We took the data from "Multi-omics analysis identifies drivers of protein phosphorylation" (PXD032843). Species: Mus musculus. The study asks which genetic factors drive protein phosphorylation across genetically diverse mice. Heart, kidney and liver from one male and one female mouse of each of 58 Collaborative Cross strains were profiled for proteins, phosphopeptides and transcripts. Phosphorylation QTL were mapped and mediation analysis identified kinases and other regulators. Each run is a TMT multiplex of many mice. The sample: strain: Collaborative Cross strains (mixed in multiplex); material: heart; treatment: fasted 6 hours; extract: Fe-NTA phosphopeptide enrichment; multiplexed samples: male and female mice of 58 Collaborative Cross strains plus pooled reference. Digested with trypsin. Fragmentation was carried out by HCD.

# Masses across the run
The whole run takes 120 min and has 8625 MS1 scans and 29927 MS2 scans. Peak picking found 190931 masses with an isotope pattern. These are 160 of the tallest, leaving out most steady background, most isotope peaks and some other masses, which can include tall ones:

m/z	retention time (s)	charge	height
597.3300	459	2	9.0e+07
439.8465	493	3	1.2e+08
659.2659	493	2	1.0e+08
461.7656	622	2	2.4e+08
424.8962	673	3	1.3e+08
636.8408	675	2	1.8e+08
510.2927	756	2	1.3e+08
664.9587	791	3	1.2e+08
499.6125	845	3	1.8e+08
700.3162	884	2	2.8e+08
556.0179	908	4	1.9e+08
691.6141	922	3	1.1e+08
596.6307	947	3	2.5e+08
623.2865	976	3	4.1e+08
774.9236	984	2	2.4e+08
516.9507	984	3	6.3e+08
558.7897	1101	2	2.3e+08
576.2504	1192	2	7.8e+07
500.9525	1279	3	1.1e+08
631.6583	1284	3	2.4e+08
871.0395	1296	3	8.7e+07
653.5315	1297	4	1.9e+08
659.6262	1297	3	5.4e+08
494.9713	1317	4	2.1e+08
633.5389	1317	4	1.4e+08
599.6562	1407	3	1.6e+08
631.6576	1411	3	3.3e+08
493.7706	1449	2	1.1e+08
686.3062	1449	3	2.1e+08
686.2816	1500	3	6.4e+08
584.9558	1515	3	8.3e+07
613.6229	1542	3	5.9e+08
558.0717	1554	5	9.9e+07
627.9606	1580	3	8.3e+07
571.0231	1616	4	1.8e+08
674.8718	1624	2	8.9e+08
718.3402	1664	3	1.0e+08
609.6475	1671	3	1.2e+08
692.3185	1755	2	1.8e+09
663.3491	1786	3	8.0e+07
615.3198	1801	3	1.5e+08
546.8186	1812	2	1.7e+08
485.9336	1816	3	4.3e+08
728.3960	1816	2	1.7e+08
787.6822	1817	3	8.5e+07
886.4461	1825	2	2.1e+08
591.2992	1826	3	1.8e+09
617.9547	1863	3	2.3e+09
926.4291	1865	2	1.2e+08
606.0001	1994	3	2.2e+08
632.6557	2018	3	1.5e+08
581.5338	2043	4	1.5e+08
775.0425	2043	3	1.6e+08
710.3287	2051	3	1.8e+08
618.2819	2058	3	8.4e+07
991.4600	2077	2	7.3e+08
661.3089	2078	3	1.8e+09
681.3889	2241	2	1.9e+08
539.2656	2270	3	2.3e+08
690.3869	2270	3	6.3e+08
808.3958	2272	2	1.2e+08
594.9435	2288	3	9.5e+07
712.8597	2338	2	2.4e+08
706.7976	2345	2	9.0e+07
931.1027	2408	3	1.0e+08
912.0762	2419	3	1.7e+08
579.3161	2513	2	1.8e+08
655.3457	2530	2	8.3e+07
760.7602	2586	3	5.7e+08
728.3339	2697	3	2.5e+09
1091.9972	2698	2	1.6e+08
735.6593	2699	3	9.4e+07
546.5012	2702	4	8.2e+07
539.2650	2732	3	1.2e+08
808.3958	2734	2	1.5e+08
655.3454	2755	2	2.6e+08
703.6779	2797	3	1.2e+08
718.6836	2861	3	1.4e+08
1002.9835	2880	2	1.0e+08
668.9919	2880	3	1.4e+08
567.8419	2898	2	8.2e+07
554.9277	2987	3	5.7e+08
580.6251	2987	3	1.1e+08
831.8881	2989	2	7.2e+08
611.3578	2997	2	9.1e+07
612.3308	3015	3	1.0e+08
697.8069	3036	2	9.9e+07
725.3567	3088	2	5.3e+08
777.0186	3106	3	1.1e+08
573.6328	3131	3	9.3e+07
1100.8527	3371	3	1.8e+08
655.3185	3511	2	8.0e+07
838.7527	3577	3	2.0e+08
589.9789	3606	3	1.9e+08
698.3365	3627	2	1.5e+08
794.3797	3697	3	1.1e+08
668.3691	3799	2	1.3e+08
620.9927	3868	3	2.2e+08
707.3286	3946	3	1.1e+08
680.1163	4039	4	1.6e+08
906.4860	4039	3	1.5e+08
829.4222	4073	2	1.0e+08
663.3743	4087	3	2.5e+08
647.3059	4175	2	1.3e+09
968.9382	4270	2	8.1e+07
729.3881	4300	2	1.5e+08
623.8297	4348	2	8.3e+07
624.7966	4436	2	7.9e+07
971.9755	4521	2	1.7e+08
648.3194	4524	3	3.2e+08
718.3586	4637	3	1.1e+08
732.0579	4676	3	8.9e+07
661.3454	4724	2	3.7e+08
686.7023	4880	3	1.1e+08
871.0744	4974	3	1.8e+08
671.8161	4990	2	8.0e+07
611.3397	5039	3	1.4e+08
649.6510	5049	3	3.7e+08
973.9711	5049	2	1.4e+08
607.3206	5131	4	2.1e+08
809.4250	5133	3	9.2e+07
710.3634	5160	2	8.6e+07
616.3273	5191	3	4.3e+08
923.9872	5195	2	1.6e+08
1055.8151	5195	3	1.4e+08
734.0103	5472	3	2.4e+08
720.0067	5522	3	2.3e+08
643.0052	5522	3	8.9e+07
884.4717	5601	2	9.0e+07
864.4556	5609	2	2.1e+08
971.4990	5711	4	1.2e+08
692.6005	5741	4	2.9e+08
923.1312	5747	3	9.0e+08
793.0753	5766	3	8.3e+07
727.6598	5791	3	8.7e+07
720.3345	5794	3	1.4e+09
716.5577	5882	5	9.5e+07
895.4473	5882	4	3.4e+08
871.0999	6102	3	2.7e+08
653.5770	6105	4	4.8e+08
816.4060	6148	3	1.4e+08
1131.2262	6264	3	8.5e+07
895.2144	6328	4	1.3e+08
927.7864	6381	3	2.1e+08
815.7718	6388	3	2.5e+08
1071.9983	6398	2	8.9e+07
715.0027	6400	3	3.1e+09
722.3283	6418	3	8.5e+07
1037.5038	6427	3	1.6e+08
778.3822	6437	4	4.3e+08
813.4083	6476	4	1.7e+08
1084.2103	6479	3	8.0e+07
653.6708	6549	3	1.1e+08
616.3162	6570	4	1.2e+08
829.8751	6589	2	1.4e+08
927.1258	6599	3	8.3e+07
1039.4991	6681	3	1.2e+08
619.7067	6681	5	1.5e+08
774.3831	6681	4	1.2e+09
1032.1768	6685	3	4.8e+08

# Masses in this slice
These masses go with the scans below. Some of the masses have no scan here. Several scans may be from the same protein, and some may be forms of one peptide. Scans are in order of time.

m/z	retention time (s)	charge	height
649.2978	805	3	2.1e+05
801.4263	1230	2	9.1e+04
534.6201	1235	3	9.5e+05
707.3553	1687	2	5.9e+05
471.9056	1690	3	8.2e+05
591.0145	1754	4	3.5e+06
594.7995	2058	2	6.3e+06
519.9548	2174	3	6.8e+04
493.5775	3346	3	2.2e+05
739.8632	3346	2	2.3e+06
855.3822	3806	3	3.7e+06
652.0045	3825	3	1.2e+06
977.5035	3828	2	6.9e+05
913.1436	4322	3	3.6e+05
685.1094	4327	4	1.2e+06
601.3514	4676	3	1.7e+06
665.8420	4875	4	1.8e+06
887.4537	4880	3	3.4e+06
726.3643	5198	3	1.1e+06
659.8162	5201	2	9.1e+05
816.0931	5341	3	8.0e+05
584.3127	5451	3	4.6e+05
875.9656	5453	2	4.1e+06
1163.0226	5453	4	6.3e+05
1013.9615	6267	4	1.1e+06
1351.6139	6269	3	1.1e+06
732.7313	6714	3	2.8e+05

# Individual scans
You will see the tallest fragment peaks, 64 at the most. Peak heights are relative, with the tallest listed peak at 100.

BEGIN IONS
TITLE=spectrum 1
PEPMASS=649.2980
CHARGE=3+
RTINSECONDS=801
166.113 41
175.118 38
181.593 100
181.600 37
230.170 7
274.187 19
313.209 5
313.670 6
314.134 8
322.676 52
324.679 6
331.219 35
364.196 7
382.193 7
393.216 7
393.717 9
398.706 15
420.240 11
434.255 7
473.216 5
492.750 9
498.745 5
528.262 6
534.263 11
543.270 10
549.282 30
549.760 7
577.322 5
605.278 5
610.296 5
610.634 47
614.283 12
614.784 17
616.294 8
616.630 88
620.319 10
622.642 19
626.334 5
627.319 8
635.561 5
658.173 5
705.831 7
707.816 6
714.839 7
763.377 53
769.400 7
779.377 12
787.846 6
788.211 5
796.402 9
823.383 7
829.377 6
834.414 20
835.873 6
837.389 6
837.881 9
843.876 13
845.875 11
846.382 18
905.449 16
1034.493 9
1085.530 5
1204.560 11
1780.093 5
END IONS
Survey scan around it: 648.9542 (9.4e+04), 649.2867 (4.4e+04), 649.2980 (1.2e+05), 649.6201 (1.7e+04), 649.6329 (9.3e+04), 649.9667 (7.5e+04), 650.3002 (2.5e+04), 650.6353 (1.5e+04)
Peak annotations: 175.118: y1; 331.219: y2; 166.113: y2^2+; 322.676: y5^2+; 420.240: b1; 549.282: b2; 763.377: b4; 834.414: b5; 905.449: b6; 1034.493: b7; 313.209: y2-H2O; 626.334: y5-H2O; 627.319: y5-NH3; 313.670: y5-H2O^2+; 364.196: y6-H3PO4^2+; 1085.530: y10-H3PO4; 543.270: y10-H3PO4^2+; 714.839: y13-H3PO4^2+; 1204.560: b9-H3PO4; 314.134: internal PTD
Possible peptides:
1) [TMTpro]-DEVDAAEST[Phospho]PTDRR: fairly high, 90%
2) [TMTpro]-DEVDAAES[Phospho]TPTDRR: very low, 5%
The doubt is over which residue is modified.

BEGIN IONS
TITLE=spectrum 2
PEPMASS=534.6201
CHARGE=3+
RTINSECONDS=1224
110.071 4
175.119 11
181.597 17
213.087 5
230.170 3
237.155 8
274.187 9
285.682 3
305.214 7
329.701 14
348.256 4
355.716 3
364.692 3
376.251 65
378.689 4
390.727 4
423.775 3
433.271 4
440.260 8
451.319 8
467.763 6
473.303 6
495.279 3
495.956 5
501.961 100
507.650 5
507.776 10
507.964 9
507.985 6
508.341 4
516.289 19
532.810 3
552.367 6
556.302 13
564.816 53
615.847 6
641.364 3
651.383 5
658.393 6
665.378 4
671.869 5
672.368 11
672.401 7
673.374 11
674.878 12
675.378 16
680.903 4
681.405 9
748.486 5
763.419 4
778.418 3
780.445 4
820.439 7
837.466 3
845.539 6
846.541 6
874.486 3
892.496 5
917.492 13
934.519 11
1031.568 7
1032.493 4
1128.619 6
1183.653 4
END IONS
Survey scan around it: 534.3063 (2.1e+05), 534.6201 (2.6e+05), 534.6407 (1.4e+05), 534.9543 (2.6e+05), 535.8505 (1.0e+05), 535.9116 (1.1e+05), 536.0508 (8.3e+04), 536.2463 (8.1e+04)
Peak annotations: 175.119: y1; 274.187: y2; 1032.493: y9; 376.251: b1; 473.303: b2; 532.810: b8^2+; 440.260: y4-H3PO4; 780.445: y7-H3PO4; 390.727: y7-H3PO4^2+; 837.466: y8-H3PO4; 934.519: y9-H3PO4; 467.763: y9-H3PO4^2+; 1031.568: y10-H3PO4; 516.289: y10-H3PO4^2+; 1128.619: y11-H3PO4; 564.816: y11-H3PO4^2+; 615.847: b10-H3PO4^2+; 665.378: b11-H3PO4^2+; 348.256: a1; 501.961: prec-H3PO4^3+; 305.214: tag ion
Possible peptides:
1) [TMTpro]-APPPGPSRPS[Phospho]VR: fairly high, 95%

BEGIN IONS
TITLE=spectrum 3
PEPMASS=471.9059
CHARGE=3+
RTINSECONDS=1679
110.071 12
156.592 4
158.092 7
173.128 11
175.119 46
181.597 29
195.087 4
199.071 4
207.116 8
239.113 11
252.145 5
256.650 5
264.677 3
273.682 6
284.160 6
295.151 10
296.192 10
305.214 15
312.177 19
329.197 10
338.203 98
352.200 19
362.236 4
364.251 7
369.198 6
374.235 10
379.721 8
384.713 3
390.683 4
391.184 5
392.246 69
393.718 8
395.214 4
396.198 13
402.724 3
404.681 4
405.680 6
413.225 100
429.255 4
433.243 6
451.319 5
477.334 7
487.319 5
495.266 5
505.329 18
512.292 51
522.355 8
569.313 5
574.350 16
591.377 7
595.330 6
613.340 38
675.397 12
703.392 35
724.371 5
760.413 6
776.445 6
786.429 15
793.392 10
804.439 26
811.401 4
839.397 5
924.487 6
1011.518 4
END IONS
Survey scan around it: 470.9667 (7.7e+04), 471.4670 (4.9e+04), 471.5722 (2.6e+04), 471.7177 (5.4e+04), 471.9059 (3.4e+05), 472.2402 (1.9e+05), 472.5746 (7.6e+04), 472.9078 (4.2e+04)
Peak annotations: 175.119: y1; 312.177: y2; 156.592: y2^2+; 413.225: y3; 207.116: y3^2+; 512.292: y4; 256.650: y4^2+; 613.340: y5; 392.246: b1; 505.329: b2; 158.092: y1-NH3; 295.151: y2-NH3; 395.214: y3-H2O; 396.198: y3-NH3; 495.266: y4-NH3; 595.330: y5-H2O; 724.371: y6-H2O; 811.401: y7-H3PO4; 924.487: y8-H3PO4; 487.319: b2-H2O; 574.350: b3-H3PO4; 703.392: b4-H3PO4; 804.439: b5-H3PO4; 364.251: a1; 477.334: a2; 239.113: internal TH; 110.071: immonium H; 305.214: tag ion
Possible peptides:
1) [TMTpro]-SLS[Phospho]ETVTHR: high, 99%

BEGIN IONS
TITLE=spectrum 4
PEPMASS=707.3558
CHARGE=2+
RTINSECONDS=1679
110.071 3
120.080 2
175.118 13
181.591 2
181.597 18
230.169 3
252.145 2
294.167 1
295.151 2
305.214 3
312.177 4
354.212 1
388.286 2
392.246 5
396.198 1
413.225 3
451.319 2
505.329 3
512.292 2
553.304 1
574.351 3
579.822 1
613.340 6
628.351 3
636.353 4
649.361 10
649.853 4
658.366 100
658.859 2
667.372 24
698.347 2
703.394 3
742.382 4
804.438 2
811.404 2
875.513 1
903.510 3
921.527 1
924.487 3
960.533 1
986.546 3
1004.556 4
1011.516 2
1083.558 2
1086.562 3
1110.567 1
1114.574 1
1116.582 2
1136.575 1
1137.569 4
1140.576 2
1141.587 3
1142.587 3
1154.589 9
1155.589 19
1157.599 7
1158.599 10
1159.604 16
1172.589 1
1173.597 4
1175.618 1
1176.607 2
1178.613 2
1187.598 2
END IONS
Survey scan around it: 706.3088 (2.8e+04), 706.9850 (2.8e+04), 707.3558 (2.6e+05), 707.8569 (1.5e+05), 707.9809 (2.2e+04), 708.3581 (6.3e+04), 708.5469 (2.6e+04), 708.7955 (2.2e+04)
Same neutral mass as scan 3, at another charge and at about the same time. Recurring here: scan 3's b1, b2, y1, y2, y3, y4 and y5.
Peak annotations: 175.118: y1; 312.177: y2; 413.225: y3; 512.292: y4; 613.340: y5; 742.382: y6; 392.246: b1; 505.329: b2; 294.167: y2-H2O; 295.151: y2-NH3; 396.198: y3-NH3; 811.404: y7-H3PO4; 924.487: y8-H3PO4; 574.351: b3-H3PO4; 703.394: b4-H3PO4; 804.438: b5-H3PO4; 903.510: b6-H3PO4; 1004.556: b7-H3PO4; 658.366: prec-H3PO4^2+; 698.347: prec-H2O^2+; 110.071: immonium H; 305.214: tag ion
Possible peptides:
1) [TMTpro]-SLS[Phospho]ETVTHR: high, 99%

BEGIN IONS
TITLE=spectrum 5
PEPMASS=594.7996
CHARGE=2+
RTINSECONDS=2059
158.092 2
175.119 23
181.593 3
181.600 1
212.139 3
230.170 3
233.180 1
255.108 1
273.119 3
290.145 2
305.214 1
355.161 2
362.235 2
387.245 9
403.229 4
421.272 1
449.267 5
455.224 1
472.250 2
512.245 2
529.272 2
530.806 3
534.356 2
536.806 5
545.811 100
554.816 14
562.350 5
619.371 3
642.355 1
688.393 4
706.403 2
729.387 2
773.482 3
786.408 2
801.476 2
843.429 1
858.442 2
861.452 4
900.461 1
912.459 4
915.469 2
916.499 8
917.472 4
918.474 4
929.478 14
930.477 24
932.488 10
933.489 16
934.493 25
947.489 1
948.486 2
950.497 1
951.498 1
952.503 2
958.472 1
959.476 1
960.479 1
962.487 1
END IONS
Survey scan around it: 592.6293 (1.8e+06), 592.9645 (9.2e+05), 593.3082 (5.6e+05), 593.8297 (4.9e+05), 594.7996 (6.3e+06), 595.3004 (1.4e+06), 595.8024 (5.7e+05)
Peak annotations: 175.119: y1; 290.145: y2; 403.229: y3; 362.235: b1; 449.267: b2; 562.350: b3; 619.371: b4; 158.092: y1-NH3; 273.119: y2-NH3; 472.250: y4-H3PO4; 529.272: y5-H3PO4; 642.355: y6-H3PO4; 729.387: y7-H3PO4; 688.393: b5-H3PO4; 801.476: b6-H3PO4; 916.499: b7-H3PO4; 421.272: a2; 534.356: a3; 545.811: prec-H3PO4^2+; 305.214: tag ion
Possible peptides:
1) [TMTpro]-GSLGS[Phospho]LDR: high, 99%

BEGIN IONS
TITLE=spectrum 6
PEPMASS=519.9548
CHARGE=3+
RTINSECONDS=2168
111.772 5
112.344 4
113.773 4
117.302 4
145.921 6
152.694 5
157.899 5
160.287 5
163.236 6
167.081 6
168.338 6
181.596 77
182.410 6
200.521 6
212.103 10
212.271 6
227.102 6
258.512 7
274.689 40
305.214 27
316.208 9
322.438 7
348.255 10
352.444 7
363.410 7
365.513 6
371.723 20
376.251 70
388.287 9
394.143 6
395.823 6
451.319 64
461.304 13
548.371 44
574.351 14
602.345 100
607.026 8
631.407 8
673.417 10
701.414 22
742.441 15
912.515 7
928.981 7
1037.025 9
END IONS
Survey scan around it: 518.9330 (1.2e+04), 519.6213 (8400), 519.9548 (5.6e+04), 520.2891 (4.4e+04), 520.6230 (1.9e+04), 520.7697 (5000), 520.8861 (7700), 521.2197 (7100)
Peak annotations: 451.319: y1; 548.371: y2; 274.689: y2^2+; 376.251: b1; 602.345: b3; 701.414: b4; 631.407: y3-H3PO4; 316.208: y3-H3PO4^2+; 912.515: b6-H3PO4; 348.255: a1; 574.351: a3; 673.417: a4; 227.102: internal PE; 305.214: tag ion
Possible peptides:
1) [TMTpro]-APEVQT[Phospho]PK[TMTpro]: fairly high, 90%

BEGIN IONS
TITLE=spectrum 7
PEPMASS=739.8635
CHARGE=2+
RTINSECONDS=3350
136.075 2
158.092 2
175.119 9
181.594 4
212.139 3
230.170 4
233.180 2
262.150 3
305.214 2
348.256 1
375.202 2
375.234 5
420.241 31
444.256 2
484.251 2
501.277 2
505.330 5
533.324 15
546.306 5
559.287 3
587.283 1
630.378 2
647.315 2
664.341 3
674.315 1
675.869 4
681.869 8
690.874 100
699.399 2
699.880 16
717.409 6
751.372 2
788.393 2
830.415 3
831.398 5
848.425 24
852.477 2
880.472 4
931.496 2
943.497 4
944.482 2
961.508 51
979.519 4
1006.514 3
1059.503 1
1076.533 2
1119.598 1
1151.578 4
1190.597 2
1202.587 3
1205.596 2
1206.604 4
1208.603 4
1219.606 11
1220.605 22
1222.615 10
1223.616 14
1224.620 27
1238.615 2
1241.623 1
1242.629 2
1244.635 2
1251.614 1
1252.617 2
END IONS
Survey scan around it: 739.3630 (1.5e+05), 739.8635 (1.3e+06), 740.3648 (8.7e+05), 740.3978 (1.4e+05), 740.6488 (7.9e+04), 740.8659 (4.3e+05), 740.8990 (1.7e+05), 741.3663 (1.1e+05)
Peak annotations: 175.119: y1; 262.150: y2; 375.234: y3; 420.241: b1; 533.324: b2; 630.378: b3; 717.409: b4; 880.472: b5; 158.092: y1-NH3; 444.256: y4-H3PO4; 501.277: y5-H3PO4; 664.341: y6-H3PO4; 751.372: y7-H3PO4; 848.425: y8-H3PO4; 961.508: y9-H3PO4; 699.399: b4-H2O; 1006.514: b7-H3PO4; 1119.598: b8-H3PO4; 505.330: a2; 852.477: a5; 690.874: prec-H3PO4^2+; 136.075: immonium Y; 305.214: tag ion
Possible peptides:
1) [TMTpro]-DIPSYGS[Phospho]LSR: high, 99%

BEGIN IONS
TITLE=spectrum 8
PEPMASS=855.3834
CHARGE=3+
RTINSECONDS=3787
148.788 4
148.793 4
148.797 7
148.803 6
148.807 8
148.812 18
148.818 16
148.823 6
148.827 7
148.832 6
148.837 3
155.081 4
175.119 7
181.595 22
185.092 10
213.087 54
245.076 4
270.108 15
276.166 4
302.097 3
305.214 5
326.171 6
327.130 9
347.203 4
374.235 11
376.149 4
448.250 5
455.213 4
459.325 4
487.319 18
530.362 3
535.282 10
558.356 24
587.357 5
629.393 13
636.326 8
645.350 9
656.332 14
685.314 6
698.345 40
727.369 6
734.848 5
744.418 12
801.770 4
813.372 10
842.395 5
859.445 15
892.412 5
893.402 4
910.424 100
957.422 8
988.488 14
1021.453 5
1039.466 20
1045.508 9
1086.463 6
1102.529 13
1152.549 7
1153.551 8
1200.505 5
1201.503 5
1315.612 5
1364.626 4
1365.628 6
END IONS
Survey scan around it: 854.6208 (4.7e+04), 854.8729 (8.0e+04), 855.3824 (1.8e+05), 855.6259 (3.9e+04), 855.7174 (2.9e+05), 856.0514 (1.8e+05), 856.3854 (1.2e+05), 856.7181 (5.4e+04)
Peak annotations: 175.119: y1; 276.166: y2; 347.203: y3; 448.250: y4; 535.282: y5; 698.345: y6; 813.372: y7; 910.424: y8; 1039.466: y9; 1152.549: y10; 1364.626: y12; 656.332: b3; 727.369: b4; 842.395: b5; 957.422: b6; 1086.463: b7; 1200.505: b9; 892.412: y8-H2O; 893.402: y8-NH3; 1021.453: y9-H2O; 487.319: b2-H3PO4; 558.356: b3-H3PO4; 629.393: b4-H3PO4; 744.418: b5-H3PO4; 859.445: b6-H3PO4; 988.488: b7-H3PO4; 1045.508: b8-H3PO4; 1102.529: b9-H3PO4; 155.081: internal GP; 185.092: internal PD-CO; 213.087: internal PD; 245.076: internal DE; 270.108: internal GPD; 302.097: internal ADD; 326.171: internal PDL; 327.130: internal GGPD; 376.149: internal PDY; 455.213: internal PDLE; 305.214: tag ion; 1153.551: y10 isotope; 1201.503: b9 isotope; 1365.628: y12 isotope
Possible peptides:
1) [TMTpro]-S[Phospho]LAADDEGGPDLEPDYSTATR: high, 99%

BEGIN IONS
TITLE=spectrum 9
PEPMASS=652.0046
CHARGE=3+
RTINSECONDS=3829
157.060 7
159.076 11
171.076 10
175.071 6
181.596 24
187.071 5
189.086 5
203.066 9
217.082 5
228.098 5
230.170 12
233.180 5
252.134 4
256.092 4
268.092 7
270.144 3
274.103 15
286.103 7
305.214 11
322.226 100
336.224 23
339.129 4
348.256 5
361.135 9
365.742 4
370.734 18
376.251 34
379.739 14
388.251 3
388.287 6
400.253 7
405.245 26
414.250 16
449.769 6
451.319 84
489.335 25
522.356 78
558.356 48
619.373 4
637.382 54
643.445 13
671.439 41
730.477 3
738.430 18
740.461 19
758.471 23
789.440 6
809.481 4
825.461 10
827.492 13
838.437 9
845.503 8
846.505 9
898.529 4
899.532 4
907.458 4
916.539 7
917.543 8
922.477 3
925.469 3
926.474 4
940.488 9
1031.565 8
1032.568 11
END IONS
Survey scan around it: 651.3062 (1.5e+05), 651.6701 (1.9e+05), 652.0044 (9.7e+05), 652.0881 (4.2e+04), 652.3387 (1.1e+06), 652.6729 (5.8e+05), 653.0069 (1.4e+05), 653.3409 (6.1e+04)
Peak annotations: 451.319: y1; 522.356: y2; 637.382: y3; 738.430: y4; 825.461: y5; 940.488: y6; 376.251: b1; 489.335: b2; 619.373: y3-H2O; 922.477: y6-H2O; 558.356: b3-H3PO4; 671.439: b4-H3PO4; 758.471: b5-H3PO4; 838.437: b5-H2O; 845.503: b6-H3PO4; 925.469: b6-H2O; 916.539: b7-H3PO4; 1031.565: b8-H3PO4; 348.256: a1; 157.060: internal SS-H2O; 159.076: internal SA; 171.076: internal ST-H2O; 175.071: internal SS; 187.071: internal AD; 189.086: internal ST; 203.066: internal DS; 217.082: internal TD; 256.092: internal SAD-H2O; 274.103: internal SAD; 361.135: internal SSAD; 305.214: tag ion; 917.543: b7-H3PO4 isotope; 926.474: b6-H2O isotope
Possible peptides:
1) [TMTpro]-ALS[Phospho]LSSADSTDAK[TMTpro]: high, 99%

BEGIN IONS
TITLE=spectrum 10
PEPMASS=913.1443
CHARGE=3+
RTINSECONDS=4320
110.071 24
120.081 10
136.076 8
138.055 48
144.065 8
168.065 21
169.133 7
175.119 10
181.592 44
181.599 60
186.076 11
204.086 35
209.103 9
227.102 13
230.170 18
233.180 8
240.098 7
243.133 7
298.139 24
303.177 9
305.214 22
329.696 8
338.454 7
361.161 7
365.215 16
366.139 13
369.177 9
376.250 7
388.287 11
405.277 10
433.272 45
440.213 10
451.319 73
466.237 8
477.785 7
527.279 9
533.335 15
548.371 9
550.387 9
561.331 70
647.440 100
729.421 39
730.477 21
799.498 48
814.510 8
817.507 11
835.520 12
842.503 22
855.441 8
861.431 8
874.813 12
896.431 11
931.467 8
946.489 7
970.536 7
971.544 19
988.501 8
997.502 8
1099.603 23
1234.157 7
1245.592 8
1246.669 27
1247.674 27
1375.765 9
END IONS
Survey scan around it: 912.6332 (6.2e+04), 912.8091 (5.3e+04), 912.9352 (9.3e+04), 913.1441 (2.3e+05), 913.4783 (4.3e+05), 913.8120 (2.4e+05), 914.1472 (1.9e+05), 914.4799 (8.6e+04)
Peak annotations: 451.319: y1; 550.387: y2; 647.440: y3; 433.272: b1; 561.331: b2; 729.421: b4; 842.503: b5; 971.544: b6; 1099.603: b7; 1246.669: b8; 730.477: y4-H3PO4; 817.507: y5-H3PO4; 477.785: y6-H3PO4^2+; 946.489: b15-H2O^2+; 405.277: a1; 533.335: a2; 814.510: a5; 209.103: internal AH; 227.102: internal PE; 243.133: internal LE; 298.139: internal PEA; 369.177: internal PEAA; 440.213: internal PEAAA; 110.071: immonium H; 120.081: immonium F; 305.214: tag ion; 1247.674: b8 isotope
Possible peptides:
1) [TMTpro]-QQPALEQFPEAAAHST[Phospho]PVK[TMTpro]: fairly high, 90%
2) [TMTpro]-QQPALEQFPEAAAHS[Phospho]TPVK[TMTpro]: very low, 5%
The doubt is over which residue is modified.

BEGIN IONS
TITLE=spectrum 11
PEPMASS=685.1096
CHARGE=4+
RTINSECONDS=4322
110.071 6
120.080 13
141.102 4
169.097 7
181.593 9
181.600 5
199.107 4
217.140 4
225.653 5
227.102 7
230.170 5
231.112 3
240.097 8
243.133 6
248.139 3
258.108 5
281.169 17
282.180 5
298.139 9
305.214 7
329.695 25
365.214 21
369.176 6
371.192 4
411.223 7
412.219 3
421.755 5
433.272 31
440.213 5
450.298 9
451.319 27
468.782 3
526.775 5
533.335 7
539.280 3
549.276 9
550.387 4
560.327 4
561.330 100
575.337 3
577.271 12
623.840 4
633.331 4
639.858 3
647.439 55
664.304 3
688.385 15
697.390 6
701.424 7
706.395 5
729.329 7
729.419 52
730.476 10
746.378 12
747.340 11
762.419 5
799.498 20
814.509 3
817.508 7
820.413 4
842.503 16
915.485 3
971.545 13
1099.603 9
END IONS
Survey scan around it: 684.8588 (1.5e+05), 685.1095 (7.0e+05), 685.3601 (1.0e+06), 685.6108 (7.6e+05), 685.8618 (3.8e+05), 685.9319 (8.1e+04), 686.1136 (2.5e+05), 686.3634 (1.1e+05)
The same neutral mass as scan 10, in a different charge state and at about the same time. The peaks in common include scan 10's b2, b4, b5, b6, b7, y1, y2 and y3.
Peak annotations: 451.319: y1; 550.387: y2; 647.439: y3; 915.485: y5; 526.775: y6^2+; 633.331: y9^2+; 746.378: y11^2+; 433.272: b1; 561.330: b2; 729.419: b4; 842.503: b5; 971.545: b6; 1099.603: b7; 730.476: y4-H3PO4; 817.508: y5-H3PO4; 697.390: y11-H3PO4^2+; 533.335: a2; 701.424: a4; 814.509: a5; 141.102: internal PA-CO; 169.097: internal PA; 199.107: internal PE-CO; 227.102: internal PE; 240.097: internal EQ-H2O; 243.133: internal LE; 258.108: internal EQ; 282.180: internal PAL; 298.139: internal PEA; 369.176: internal PEAA; 371.192: internal LEQ; 411.223: internal PALE; 440.213: internal PEAAA; 539.280: internal PALEQ; 577.271: internal PEAAAH; 110.071: immonium H; 120.080: immonium F; 305.214: tag ion
Possible peptides:
1) [TMTpro]-QQPALEQFPEAAAHST[Phospho]PVK[TMTpro]: fairly high, 90%
2) [TMTpro]-QQPALEQFPEAAAHS[Phospho]TPVK[TMTpro]: very low, 10%
The doubt is over which residue is modified.

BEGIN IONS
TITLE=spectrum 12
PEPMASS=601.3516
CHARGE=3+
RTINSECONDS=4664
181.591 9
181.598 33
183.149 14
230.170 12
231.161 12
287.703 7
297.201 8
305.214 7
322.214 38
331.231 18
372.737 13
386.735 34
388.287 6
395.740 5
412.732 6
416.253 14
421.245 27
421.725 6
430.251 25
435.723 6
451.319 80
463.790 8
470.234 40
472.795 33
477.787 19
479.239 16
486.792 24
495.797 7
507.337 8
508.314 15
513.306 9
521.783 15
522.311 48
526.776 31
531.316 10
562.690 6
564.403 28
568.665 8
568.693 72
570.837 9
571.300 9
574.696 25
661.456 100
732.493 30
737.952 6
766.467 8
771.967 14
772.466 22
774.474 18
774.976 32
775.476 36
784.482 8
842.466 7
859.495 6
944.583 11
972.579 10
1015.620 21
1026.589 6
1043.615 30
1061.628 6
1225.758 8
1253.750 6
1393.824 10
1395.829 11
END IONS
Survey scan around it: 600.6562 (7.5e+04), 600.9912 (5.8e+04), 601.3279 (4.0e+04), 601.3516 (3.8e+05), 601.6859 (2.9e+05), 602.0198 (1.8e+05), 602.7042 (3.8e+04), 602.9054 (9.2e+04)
Peak annotations: 451.319: y1; 564.403: y2; 661.456: y3; 331.231: y3^2+; 732.493: y4; 231.161: b1^2+; 287.703: b2^2+; 435.723: b4^2+; 479.239: b5^2+; 571.300: b7^2+; 322.214: b3-H3PO4^2+; 772.466: b4-H3PO4; 386.735: b4-H3PO4^2+; 859.495: b5-H3PO4; 430.251: b5-H3PO4^2+; 470.234: b5-H2O^2+; 972.579: b6-H3PO4; 486.792: b6-H3PO4^2+; 526.776: b6-H2O^2+; 1043.615: b7-H3PO4; 522.311: b7-H3PO4^2+; 570.837: b8-H3PO4^2+; 1253.750: b9-H3PO4; 568.693: prec-H3PO4^3+; 305.214: tag ion
Possible peptides:
1) [TMTpro]-RLS[Phospho]ESLAPIK[TMTpro]: high, 99%

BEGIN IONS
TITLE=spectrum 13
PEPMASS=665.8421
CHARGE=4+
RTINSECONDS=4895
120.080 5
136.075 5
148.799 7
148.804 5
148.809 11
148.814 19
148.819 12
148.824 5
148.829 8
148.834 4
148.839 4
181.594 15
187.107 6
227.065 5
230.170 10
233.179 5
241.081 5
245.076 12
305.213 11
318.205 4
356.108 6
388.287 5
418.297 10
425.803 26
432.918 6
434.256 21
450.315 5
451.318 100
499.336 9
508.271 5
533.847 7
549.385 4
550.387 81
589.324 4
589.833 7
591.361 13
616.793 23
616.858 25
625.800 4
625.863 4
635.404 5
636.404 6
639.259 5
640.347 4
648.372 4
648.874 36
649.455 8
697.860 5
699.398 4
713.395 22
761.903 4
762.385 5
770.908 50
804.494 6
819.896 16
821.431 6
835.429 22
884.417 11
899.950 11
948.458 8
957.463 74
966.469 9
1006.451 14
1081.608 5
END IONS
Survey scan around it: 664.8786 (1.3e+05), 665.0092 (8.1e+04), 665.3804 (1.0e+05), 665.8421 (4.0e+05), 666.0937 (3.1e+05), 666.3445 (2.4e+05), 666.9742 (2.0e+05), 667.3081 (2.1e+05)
Peak annotations: 451.318: y1; 550.387: y2; 649.455: y3; 418.297: b1; 425.803: b2^2+; 499.336: b3^2+; 640.347: b5^2+; 697.860: b6^2+; 762.385: b7^2+; 819.896: b8^2+; 884.417: b9^2+; 1006.451: b11^2+; 533.847: b4-H3PO4^2+; 591.361: b5-H3PO4^2+; 648.874: b6-H3PO4^2+; 713.395: b7-H3PO4^2+; 770.908: b8-H3PO4^2+; 835.429: b9-H3PO4^2+; 899.950: b10-H3PO4^2+; 957.463: b11-H3PO4^2+; 227.065: internal DE-H2O; 245.076: internal DE; 120.080: immonium F; 305.213: tag ion
Possible peptides:
1) [TMTpro]-LK[TMTpro]FS[Phospho]DDEDEEDVVK[TMTpro]: high, 99%

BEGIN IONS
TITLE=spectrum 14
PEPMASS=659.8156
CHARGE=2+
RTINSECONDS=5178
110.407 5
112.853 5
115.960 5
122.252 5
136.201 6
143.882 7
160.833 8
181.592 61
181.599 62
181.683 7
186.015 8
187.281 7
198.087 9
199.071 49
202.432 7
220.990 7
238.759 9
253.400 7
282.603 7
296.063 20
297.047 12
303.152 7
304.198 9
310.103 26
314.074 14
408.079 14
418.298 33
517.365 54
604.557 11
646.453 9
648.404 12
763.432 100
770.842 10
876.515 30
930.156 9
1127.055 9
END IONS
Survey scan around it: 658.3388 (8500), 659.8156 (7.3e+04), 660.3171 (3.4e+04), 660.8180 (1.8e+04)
Peak annotations: 186.015: y1; 314.074: y2; 418.298: b1; 517.365: b2; 648.404: b3; 763.432: b4; 876.515: b5; 296.063: y2-H2O; 297.047: y2-NH3
Possible peptides:
1) [TMTpro]-LVMDLEQS[Phospho]: high, 99%

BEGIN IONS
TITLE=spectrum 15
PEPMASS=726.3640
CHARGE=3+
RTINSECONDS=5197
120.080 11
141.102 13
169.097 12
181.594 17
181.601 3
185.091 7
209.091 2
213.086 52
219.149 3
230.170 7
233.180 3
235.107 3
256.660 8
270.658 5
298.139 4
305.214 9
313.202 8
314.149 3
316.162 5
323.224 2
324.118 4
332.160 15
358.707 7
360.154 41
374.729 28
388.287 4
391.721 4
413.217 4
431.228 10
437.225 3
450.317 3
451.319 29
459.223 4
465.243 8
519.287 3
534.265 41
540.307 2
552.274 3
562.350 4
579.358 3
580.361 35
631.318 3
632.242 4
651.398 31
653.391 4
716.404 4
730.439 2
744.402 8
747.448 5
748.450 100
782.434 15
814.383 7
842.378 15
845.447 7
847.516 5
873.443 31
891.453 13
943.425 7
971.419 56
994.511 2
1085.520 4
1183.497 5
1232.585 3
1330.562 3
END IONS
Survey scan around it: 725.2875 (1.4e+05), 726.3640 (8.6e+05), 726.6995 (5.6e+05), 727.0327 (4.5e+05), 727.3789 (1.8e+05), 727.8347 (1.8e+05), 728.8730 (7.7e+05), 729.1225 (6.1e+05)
Peak annotations: 451.319: y1; 580.361: y2; 651.398: y3; 748.450: y4; 374.729: y4^2+; 847.516: y5; 465.243: b1; 632.242: b2; 842.378: b4; 971.419: b5; 1183.497: b7; 1330.562: b8; 562.350: y2-H2O; 730.439: y4-H2O; 534.265: b2-H3PO4; 631.318: b3-H3PO4; 744.402: b4-H3PO4; 873.443: b5-H3PO4; 1085.520: b7-H3PO4; 1232.585: b8-H3PO4; 814.383: a4; 943.425: a5; 141.102: internal PA-CO; 169.097: internal PA; 185.091: internal PD-CO; 213.086: internal PD; 298.139: internal PAE; 360.154: internal PDF; 459.223: internal PDFV; 120.080: immonium F; 305.214: tag ion
Possible peptides:
1) [TMTpro]-C[Carbamidomethyl]S[Phospho]PLEPDFVPAEK[TMTpro]: high, 99%

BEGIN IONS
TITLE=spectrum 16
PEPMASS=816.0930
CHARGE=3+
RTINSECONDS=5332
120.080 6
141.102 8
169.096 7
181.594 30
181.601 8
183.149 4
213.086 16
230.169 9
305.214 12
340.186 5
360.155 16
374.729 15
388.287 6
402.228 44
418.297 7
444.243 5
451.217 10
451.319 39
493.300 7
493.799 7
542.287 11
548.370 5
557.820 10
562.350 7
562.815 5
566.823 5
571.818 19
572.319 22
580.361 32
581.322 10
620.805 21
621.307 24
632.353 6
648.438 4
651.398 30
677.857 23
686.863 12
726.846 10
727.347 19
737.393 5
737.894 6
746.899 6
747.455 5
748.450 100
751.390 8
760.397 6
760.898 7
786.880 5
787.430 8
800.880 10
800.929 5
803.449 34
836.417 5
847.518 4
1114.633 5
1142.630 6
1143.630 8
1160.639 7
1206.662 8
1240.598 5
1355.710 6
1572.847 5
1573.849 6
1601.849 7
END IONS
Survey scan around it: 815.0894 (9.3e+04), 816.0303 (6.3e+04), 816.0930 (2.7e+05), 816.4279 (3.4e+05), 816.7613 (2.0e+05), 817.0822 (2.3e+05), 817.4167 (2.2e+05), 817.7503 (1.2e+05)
Compared with scan 15, the neutral mass is about 269.19 Da heavier. Recurring here: scan 15's y1, y2, y3, y4, y4^2+ and y5. Moved by the same mass: scan 15's b5 to 1240.598 (b7 here).
Peak annotations: 451.319: y1; 580.361: y2; 651.398: y3; 748.450: y4; 374.729: y4^2+; 847.518: y5; 1206.662: y8; 418.297: b1; 451.217: b4^2+; 1240.598: b7; 620.805: b7^2+; 726.846: b9^2+; 562.350: y2-H2O; 803.449: b4-H3PO4; 402.228: b4-H3PO4^2+; 1142.630: b7-H3PO4; 571.818: b7-H3PO4^2+; 677.857: b9-H3PO4^2+; 751.390: b10-H3PO4^2+; 800.929: b11-H3PO4^2+; 141.102: internal PA-CO; 169.096: internal PA; 213.086: internal PD; 340.186: internal PLE; 360.155: internal PDF; 120.080: immonium F; 305.214: tag ion; 572.319: b7-H3PO4^2+ isotope; 621.307: b7^2+ isotope; 1143.630: b7-H3PO4 isotope
Possible peptides:
1) [TMTpro]-LRC[Carbamidomethyl]S[Phospho]PLEPDFVPAEK[TMTpro]: high, 99%

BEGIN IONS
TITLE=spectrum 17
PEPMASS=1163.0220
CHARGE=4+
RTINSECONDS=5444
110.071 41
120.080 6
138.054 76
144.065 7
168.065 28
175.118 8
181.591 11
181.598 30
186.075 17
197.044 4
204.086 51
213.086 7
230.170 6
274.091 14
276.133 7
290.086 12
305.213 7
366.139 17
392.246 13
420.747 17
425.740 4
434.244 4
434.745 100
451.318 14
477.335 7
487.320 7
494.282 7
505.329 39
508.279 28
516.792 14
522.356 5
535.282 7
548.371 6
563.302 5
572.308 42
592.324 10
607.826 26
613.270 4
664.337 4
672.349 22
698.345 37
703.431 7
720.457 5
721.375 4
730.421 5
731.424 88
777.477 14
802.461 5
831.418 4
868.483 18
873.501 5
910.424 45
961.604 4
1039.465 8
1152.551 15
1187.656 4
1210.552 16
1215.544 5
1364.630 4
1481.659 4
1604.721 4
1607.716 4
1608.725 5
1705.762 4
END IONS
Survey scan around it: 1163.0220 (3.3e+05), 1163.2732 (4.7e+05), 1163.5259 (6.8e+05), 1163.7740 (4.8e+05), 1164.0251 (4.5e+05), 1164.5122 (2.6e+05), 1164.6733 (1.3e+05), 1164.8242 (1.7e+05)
Against scan 8, the neutral mass is about 2084.93 Da heavier. The peaks in common include that scan's y1, y5, y6, y8, y9, y10 and y12.
Peak annotations: 175.118: y1; 535.282: y5; 698.345: y6; 910.424: y8; 1039.465: y9; 1152.551: y10; 1364.630: y12; 1607.716: y15; 392.246: b1; 505.329: b2; 731.424: b4; 868.483: b5; 434.745: b5^2+; 508.279: b6^2+; 572.308: b7^2+; 607.826: b8^2+; 672.349: b9^2+; 1210.552: y23-NH3^2+; 487.320: b2-H2O; 425.740: b5-H2O^2+; 563.302: b7-H2O^2+; 477.335: a2; 703.431: a4; 213.086: internal PD; 276.133: internal FQ; 110.071: immonium H; 120.080: immonium F; 305.213: tag ion; 1608.725: y15 isotope
Possible peptides:
1) [TMTpro]-SLPEHFQAEPY[Phospho]GLEDDTRSLAADDEGGPDLEPDYSTATR: low, 50%
2) [TMTpro]-SLPEHFQAEPYGLEDDTRS[Phospho]LAADDEGGPDLEPDYSTATR: very low, 25%
3) [TMTpro]-SLPEHFQAEPYGLEDDT[Phospho]RSLAADDEGGPDLEPDYSTATR: very low, 10%
The doubt is over which residue is modified.

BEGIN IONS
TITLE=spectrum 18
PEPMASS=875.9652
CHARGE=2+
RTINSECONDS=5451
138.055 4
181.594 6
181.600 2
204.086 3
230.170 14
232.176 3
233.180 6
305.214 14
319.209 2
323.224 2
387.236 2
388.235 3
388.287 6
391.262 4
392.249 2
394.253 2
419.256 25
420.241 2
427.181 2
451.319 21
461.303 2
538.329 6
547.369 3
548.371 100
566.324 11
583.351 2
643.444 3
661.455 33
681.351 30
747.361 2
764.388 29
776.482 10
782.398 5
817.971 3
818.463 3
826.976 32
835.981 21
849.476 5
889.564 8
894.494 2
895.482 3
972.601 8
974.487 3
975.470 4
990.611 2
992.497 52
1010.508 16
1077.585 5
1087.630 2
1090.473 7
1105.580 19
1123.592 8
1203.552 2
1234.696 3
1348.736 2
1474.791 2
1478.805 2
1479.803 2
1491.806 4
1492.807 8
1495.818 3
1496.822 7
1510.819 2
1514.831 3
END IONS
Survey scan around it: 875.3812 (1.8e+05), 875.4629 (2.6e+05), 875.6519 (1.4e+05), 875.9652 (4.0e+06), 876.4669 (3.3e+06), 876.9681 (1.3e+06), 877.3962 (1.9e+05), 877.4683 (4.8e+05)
Peak annotations: 451.319: y1; 548.371: y2; 661.455: y3; 776.482: y4; 889.564: y5; 419.256: b1; 566.324: b2; 681.351: b3; 1090.473: b6; 1203.552: b7; 643.444: y3-H2O; 972.601: y6-H3PO4; 1087.630: y7-H3PO4; 1234.696: y8-H3PO4; 764.388: b4-H3PO4; 992.497: b6-H3PO4; 1105.580: b7-H3PO4; 391.262: a1; 538.329: a2; 826.976: prec-H3PO4^2+; 305.214: tag ion
Possible peptides:
1) [TMTpro]-NFDT[Phospho]LDLPK[TMTpro]: high, 99%

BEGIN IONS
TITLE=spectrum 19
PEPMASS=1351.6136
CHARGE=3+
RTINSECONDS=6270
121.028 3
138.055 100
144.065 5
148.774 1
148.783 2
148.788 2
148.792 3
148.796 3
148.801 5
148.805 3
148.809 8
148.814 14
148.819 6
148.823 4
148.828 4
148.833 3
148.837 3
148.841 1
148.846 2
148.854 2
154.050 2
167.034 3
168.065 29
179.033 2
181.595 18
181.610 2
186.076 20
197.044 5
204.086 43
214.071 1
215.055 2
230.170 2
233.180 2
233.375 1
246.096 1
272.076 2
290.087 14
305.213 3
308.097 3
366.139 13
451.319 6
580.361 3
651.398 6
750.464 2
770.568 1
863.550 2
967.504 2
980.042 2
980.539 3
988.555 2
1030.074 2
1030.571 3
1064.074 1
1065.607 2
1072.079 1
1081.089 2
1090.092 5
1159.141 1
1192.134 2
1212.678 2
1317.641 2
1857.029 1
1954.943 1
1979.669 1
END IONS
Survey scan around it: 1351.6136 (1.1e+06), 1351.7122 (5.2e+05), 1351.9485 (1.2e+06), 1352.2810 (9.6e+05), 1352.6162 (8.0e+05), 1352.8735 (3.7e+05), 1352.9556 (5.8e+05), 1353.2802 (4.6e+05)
Peak annotations: 451.319: y1; 580.361: y2; 651.398: y3; 750.464: y4; 863.550: y5; 1065.607: y7; 1212.678: y8; 138.055: HexNAc fragment oxonium; 144.065: HexNAc fragment oxonium; 168.065: HexNAc-2H2O oxonium; 186.076: HexNAc-H2O oxonium; 204.086: HexNAc oxonium; 290.087: NeuGc-H2O oxonium; 308.097: NeuGc oxonium; 366.139: HexHexNAc oxonium; 988.555: Y0^2+; 1090.092: Y1^2+; 305.213: tag ion
Possible peptides:
1) [TMTpro]-N[Glycan:HexNAc4Hex4NeuGc2]MTLFSDLVAEK[TMTpro] selected as M+2: fairly high, 90%

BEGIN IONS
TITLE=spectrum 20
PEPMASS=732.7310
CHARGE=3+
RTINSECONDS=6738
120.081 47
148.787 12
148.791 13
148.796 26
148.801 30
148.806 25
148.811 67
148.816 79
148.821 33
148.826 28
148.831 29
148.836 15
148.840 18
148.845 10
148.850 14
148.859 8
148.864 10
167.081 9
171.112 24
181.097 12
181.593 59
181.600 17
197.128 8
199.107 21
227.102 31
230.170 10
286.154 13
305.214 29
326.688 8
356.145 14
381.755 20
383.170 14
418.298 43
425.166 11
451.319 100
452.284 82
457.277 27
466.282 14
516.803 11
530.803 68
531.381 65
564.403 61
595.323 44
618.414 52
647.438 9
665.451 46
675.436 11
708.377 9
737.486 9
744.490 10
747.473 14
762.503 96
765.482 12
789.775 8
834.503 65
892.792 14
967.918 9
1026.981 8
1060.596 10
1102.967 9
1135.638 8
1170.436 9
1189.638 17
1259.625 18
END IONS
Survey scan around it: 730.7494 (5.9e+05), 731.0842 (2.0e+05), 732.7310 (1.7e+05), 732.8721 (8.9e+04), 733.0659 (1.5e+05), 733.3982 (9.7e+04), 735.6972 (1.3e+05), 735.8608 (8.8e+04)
Peak annotations: 451.319: y1; 564.403: y2; 665.451: y3; 762.503: y4; 381.755: y4^2+; 418.298: b1; 531.381: b2; 618.414: b3; 765.482: b4; 647.438: y3-H2O; 744.490: y4-H2O; 747.473: b4-H2O; 834.503: b5-H3PO4; 1060.596: b7-H3PO4; 1189.638: b8-H3PO4; 737.486: a4; 356.145: internal PEE; 120.081: immonium F; 305.214: tag ion
Possible peptides:
1) [TMTpro]-LLSFS[Phospho]PEEFPTLK[TMTpro]: high, 99%

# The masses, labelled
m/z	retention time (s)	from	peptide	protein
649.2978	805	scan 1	[TMTpro]-DEVDAAEST[Phospho]PTDRR (site uncertain)	Epb41l3
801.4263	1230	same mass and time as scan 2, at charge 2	[TMTpro]-APPPGPSRPS[Phospho]VR	Arvcf
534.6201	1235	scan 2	[TMTpro]-APPPGPSRPS[Phospho]VR	Arvcf
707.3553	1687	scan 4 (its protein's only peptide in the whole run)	[TMTpro]-SLS[Phospho]ETVTHR	Ralgapa1 (rests on one peptide)
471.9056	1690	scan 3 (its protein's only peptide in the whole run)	[TMTpro]-SLS[Phospho]ETVTHR	Ralgapa1 (rests on one peptide)
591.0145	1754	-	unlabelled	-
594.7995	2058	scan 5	[TMTpro]-GSLGS[Phospho]LDR	Arvcf
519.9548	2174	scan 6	[TMTpro]-APEVQT[Phospho]PK[TMTpro]	Epb41l3
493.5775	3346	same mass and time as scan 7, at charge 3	[TMTpro]-DIPSYGS[Phospho]LSR	Arvcf
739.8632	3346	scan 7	[TMTpro]-DIPSYGS[Phospho]LSR	Arvcf
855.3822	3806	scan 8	[TMTpro]-S[Phospho]LAADDEGGPDLEPDYSTATR	Arvcf
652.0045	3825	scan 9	[TMTpro]-ALS[Phospho]LSSADSTDAK[TMTpro]	Prrc2b
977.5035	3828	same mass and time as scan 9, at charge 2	[TMTpro]-ALS[Phospho]LSSADSTDAK[TMTpro]	Prrc2b
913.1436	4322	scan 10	[TMTpro]-QQPALEQFPEAAAHST[Phospho]PVK[TMTpro] (site uncertain)	Epb41l3
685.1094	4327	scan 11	[TMTpro]-QQPALEQFPEAAAHST[Phospho]PVK[TMTpro] (site uncertain)	Epb41l3
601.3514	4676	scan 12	[TMTpro]-RLS[Phospho]ESLAPIK[TMTpro]	Epb41l3
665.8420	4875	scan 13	[TMTpro]-LK[TMTpro]FS[Phospho]DDEDEEDVVK[TMTpro]	Prrc2b
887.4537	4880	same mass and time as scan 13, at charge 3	[TMTpro]-LK[TMTpro]FS[Phospho]DDEDEEDVVK[TMTpro]	Prrc2b
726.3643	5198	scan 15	[TMTpro]-C[Carbamidomethyl]S[Phospho]PLEPDFVPAEK[TMTpro]	Prrc2b
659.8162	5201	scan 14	[TMTpro]-LVMDLEQS[Phospho]	Pycard
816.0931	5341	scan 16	[TMTpro]-LRC[Carbamidomethyl]S[Phospho]PLEPDFVPAEK[TMTpro]	Prrc2b
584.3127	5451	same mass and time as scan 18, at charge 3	[TMTpro]-NFDT[Phospho]LDLPK[TMTpro]	Arvcf
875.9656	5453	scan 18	[TMTpro]-NFDT[Phospho]LDLPK[TMTpro]	Arvcf
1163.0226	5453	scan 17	[TMTpro]-SLPEHFQAEPY[Phospho]GLEDDTRSLAADDEGGPDLEPDYSTATR (site uncertain)	Arvcf
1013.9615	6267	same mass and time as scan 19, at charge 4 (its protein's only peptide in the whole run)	[TMTpro]-N[Glycan:HexNAc4Hex4NeuGc2]MTLFSDLVAEK[TMTpro] selected as M+2	Col6a2 (rests on one peptide)
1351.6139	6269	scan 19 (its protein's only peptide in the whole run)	[TMTpro]-N[Glycan:HexNAc4Hex4NeuGc2]MTLFSDLVAEK[TMTpro] selected as M+2	Col6a2 (rests on one peptide)
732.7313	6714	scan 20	[TMTpro]-LLSFS[Phospho]PEEFPTLK[TMTpro]	Prrc2b

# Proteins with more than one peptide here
- Scans 1, 6, 10, 11 and 12: 4 peptides of Erythrocyte membrane protein band 4.1 like 3 (Epb41l3, A0A5F8MPE1). These scans cover residues 49-67, 645-652, 654-663 and 840-853 of its 1052 residues.
- Scans 2, 5, 7, 8, 17 and 18: 6 peptides of Splicing regulator ARVCF (Arvcf, P98203). These scans cover residues 199-208, 251-289, 333-340, 640-648 and 934-945 of its 962 residues.
- Scans 9, 13, 15, 16 and 20: 5 peptides of Proline-rich coiled-coil 2B (Prrc2b, F8WHT3). These scans cover residues 164-176, 384-397, 413-425 and 867-881 of its 2230 residues.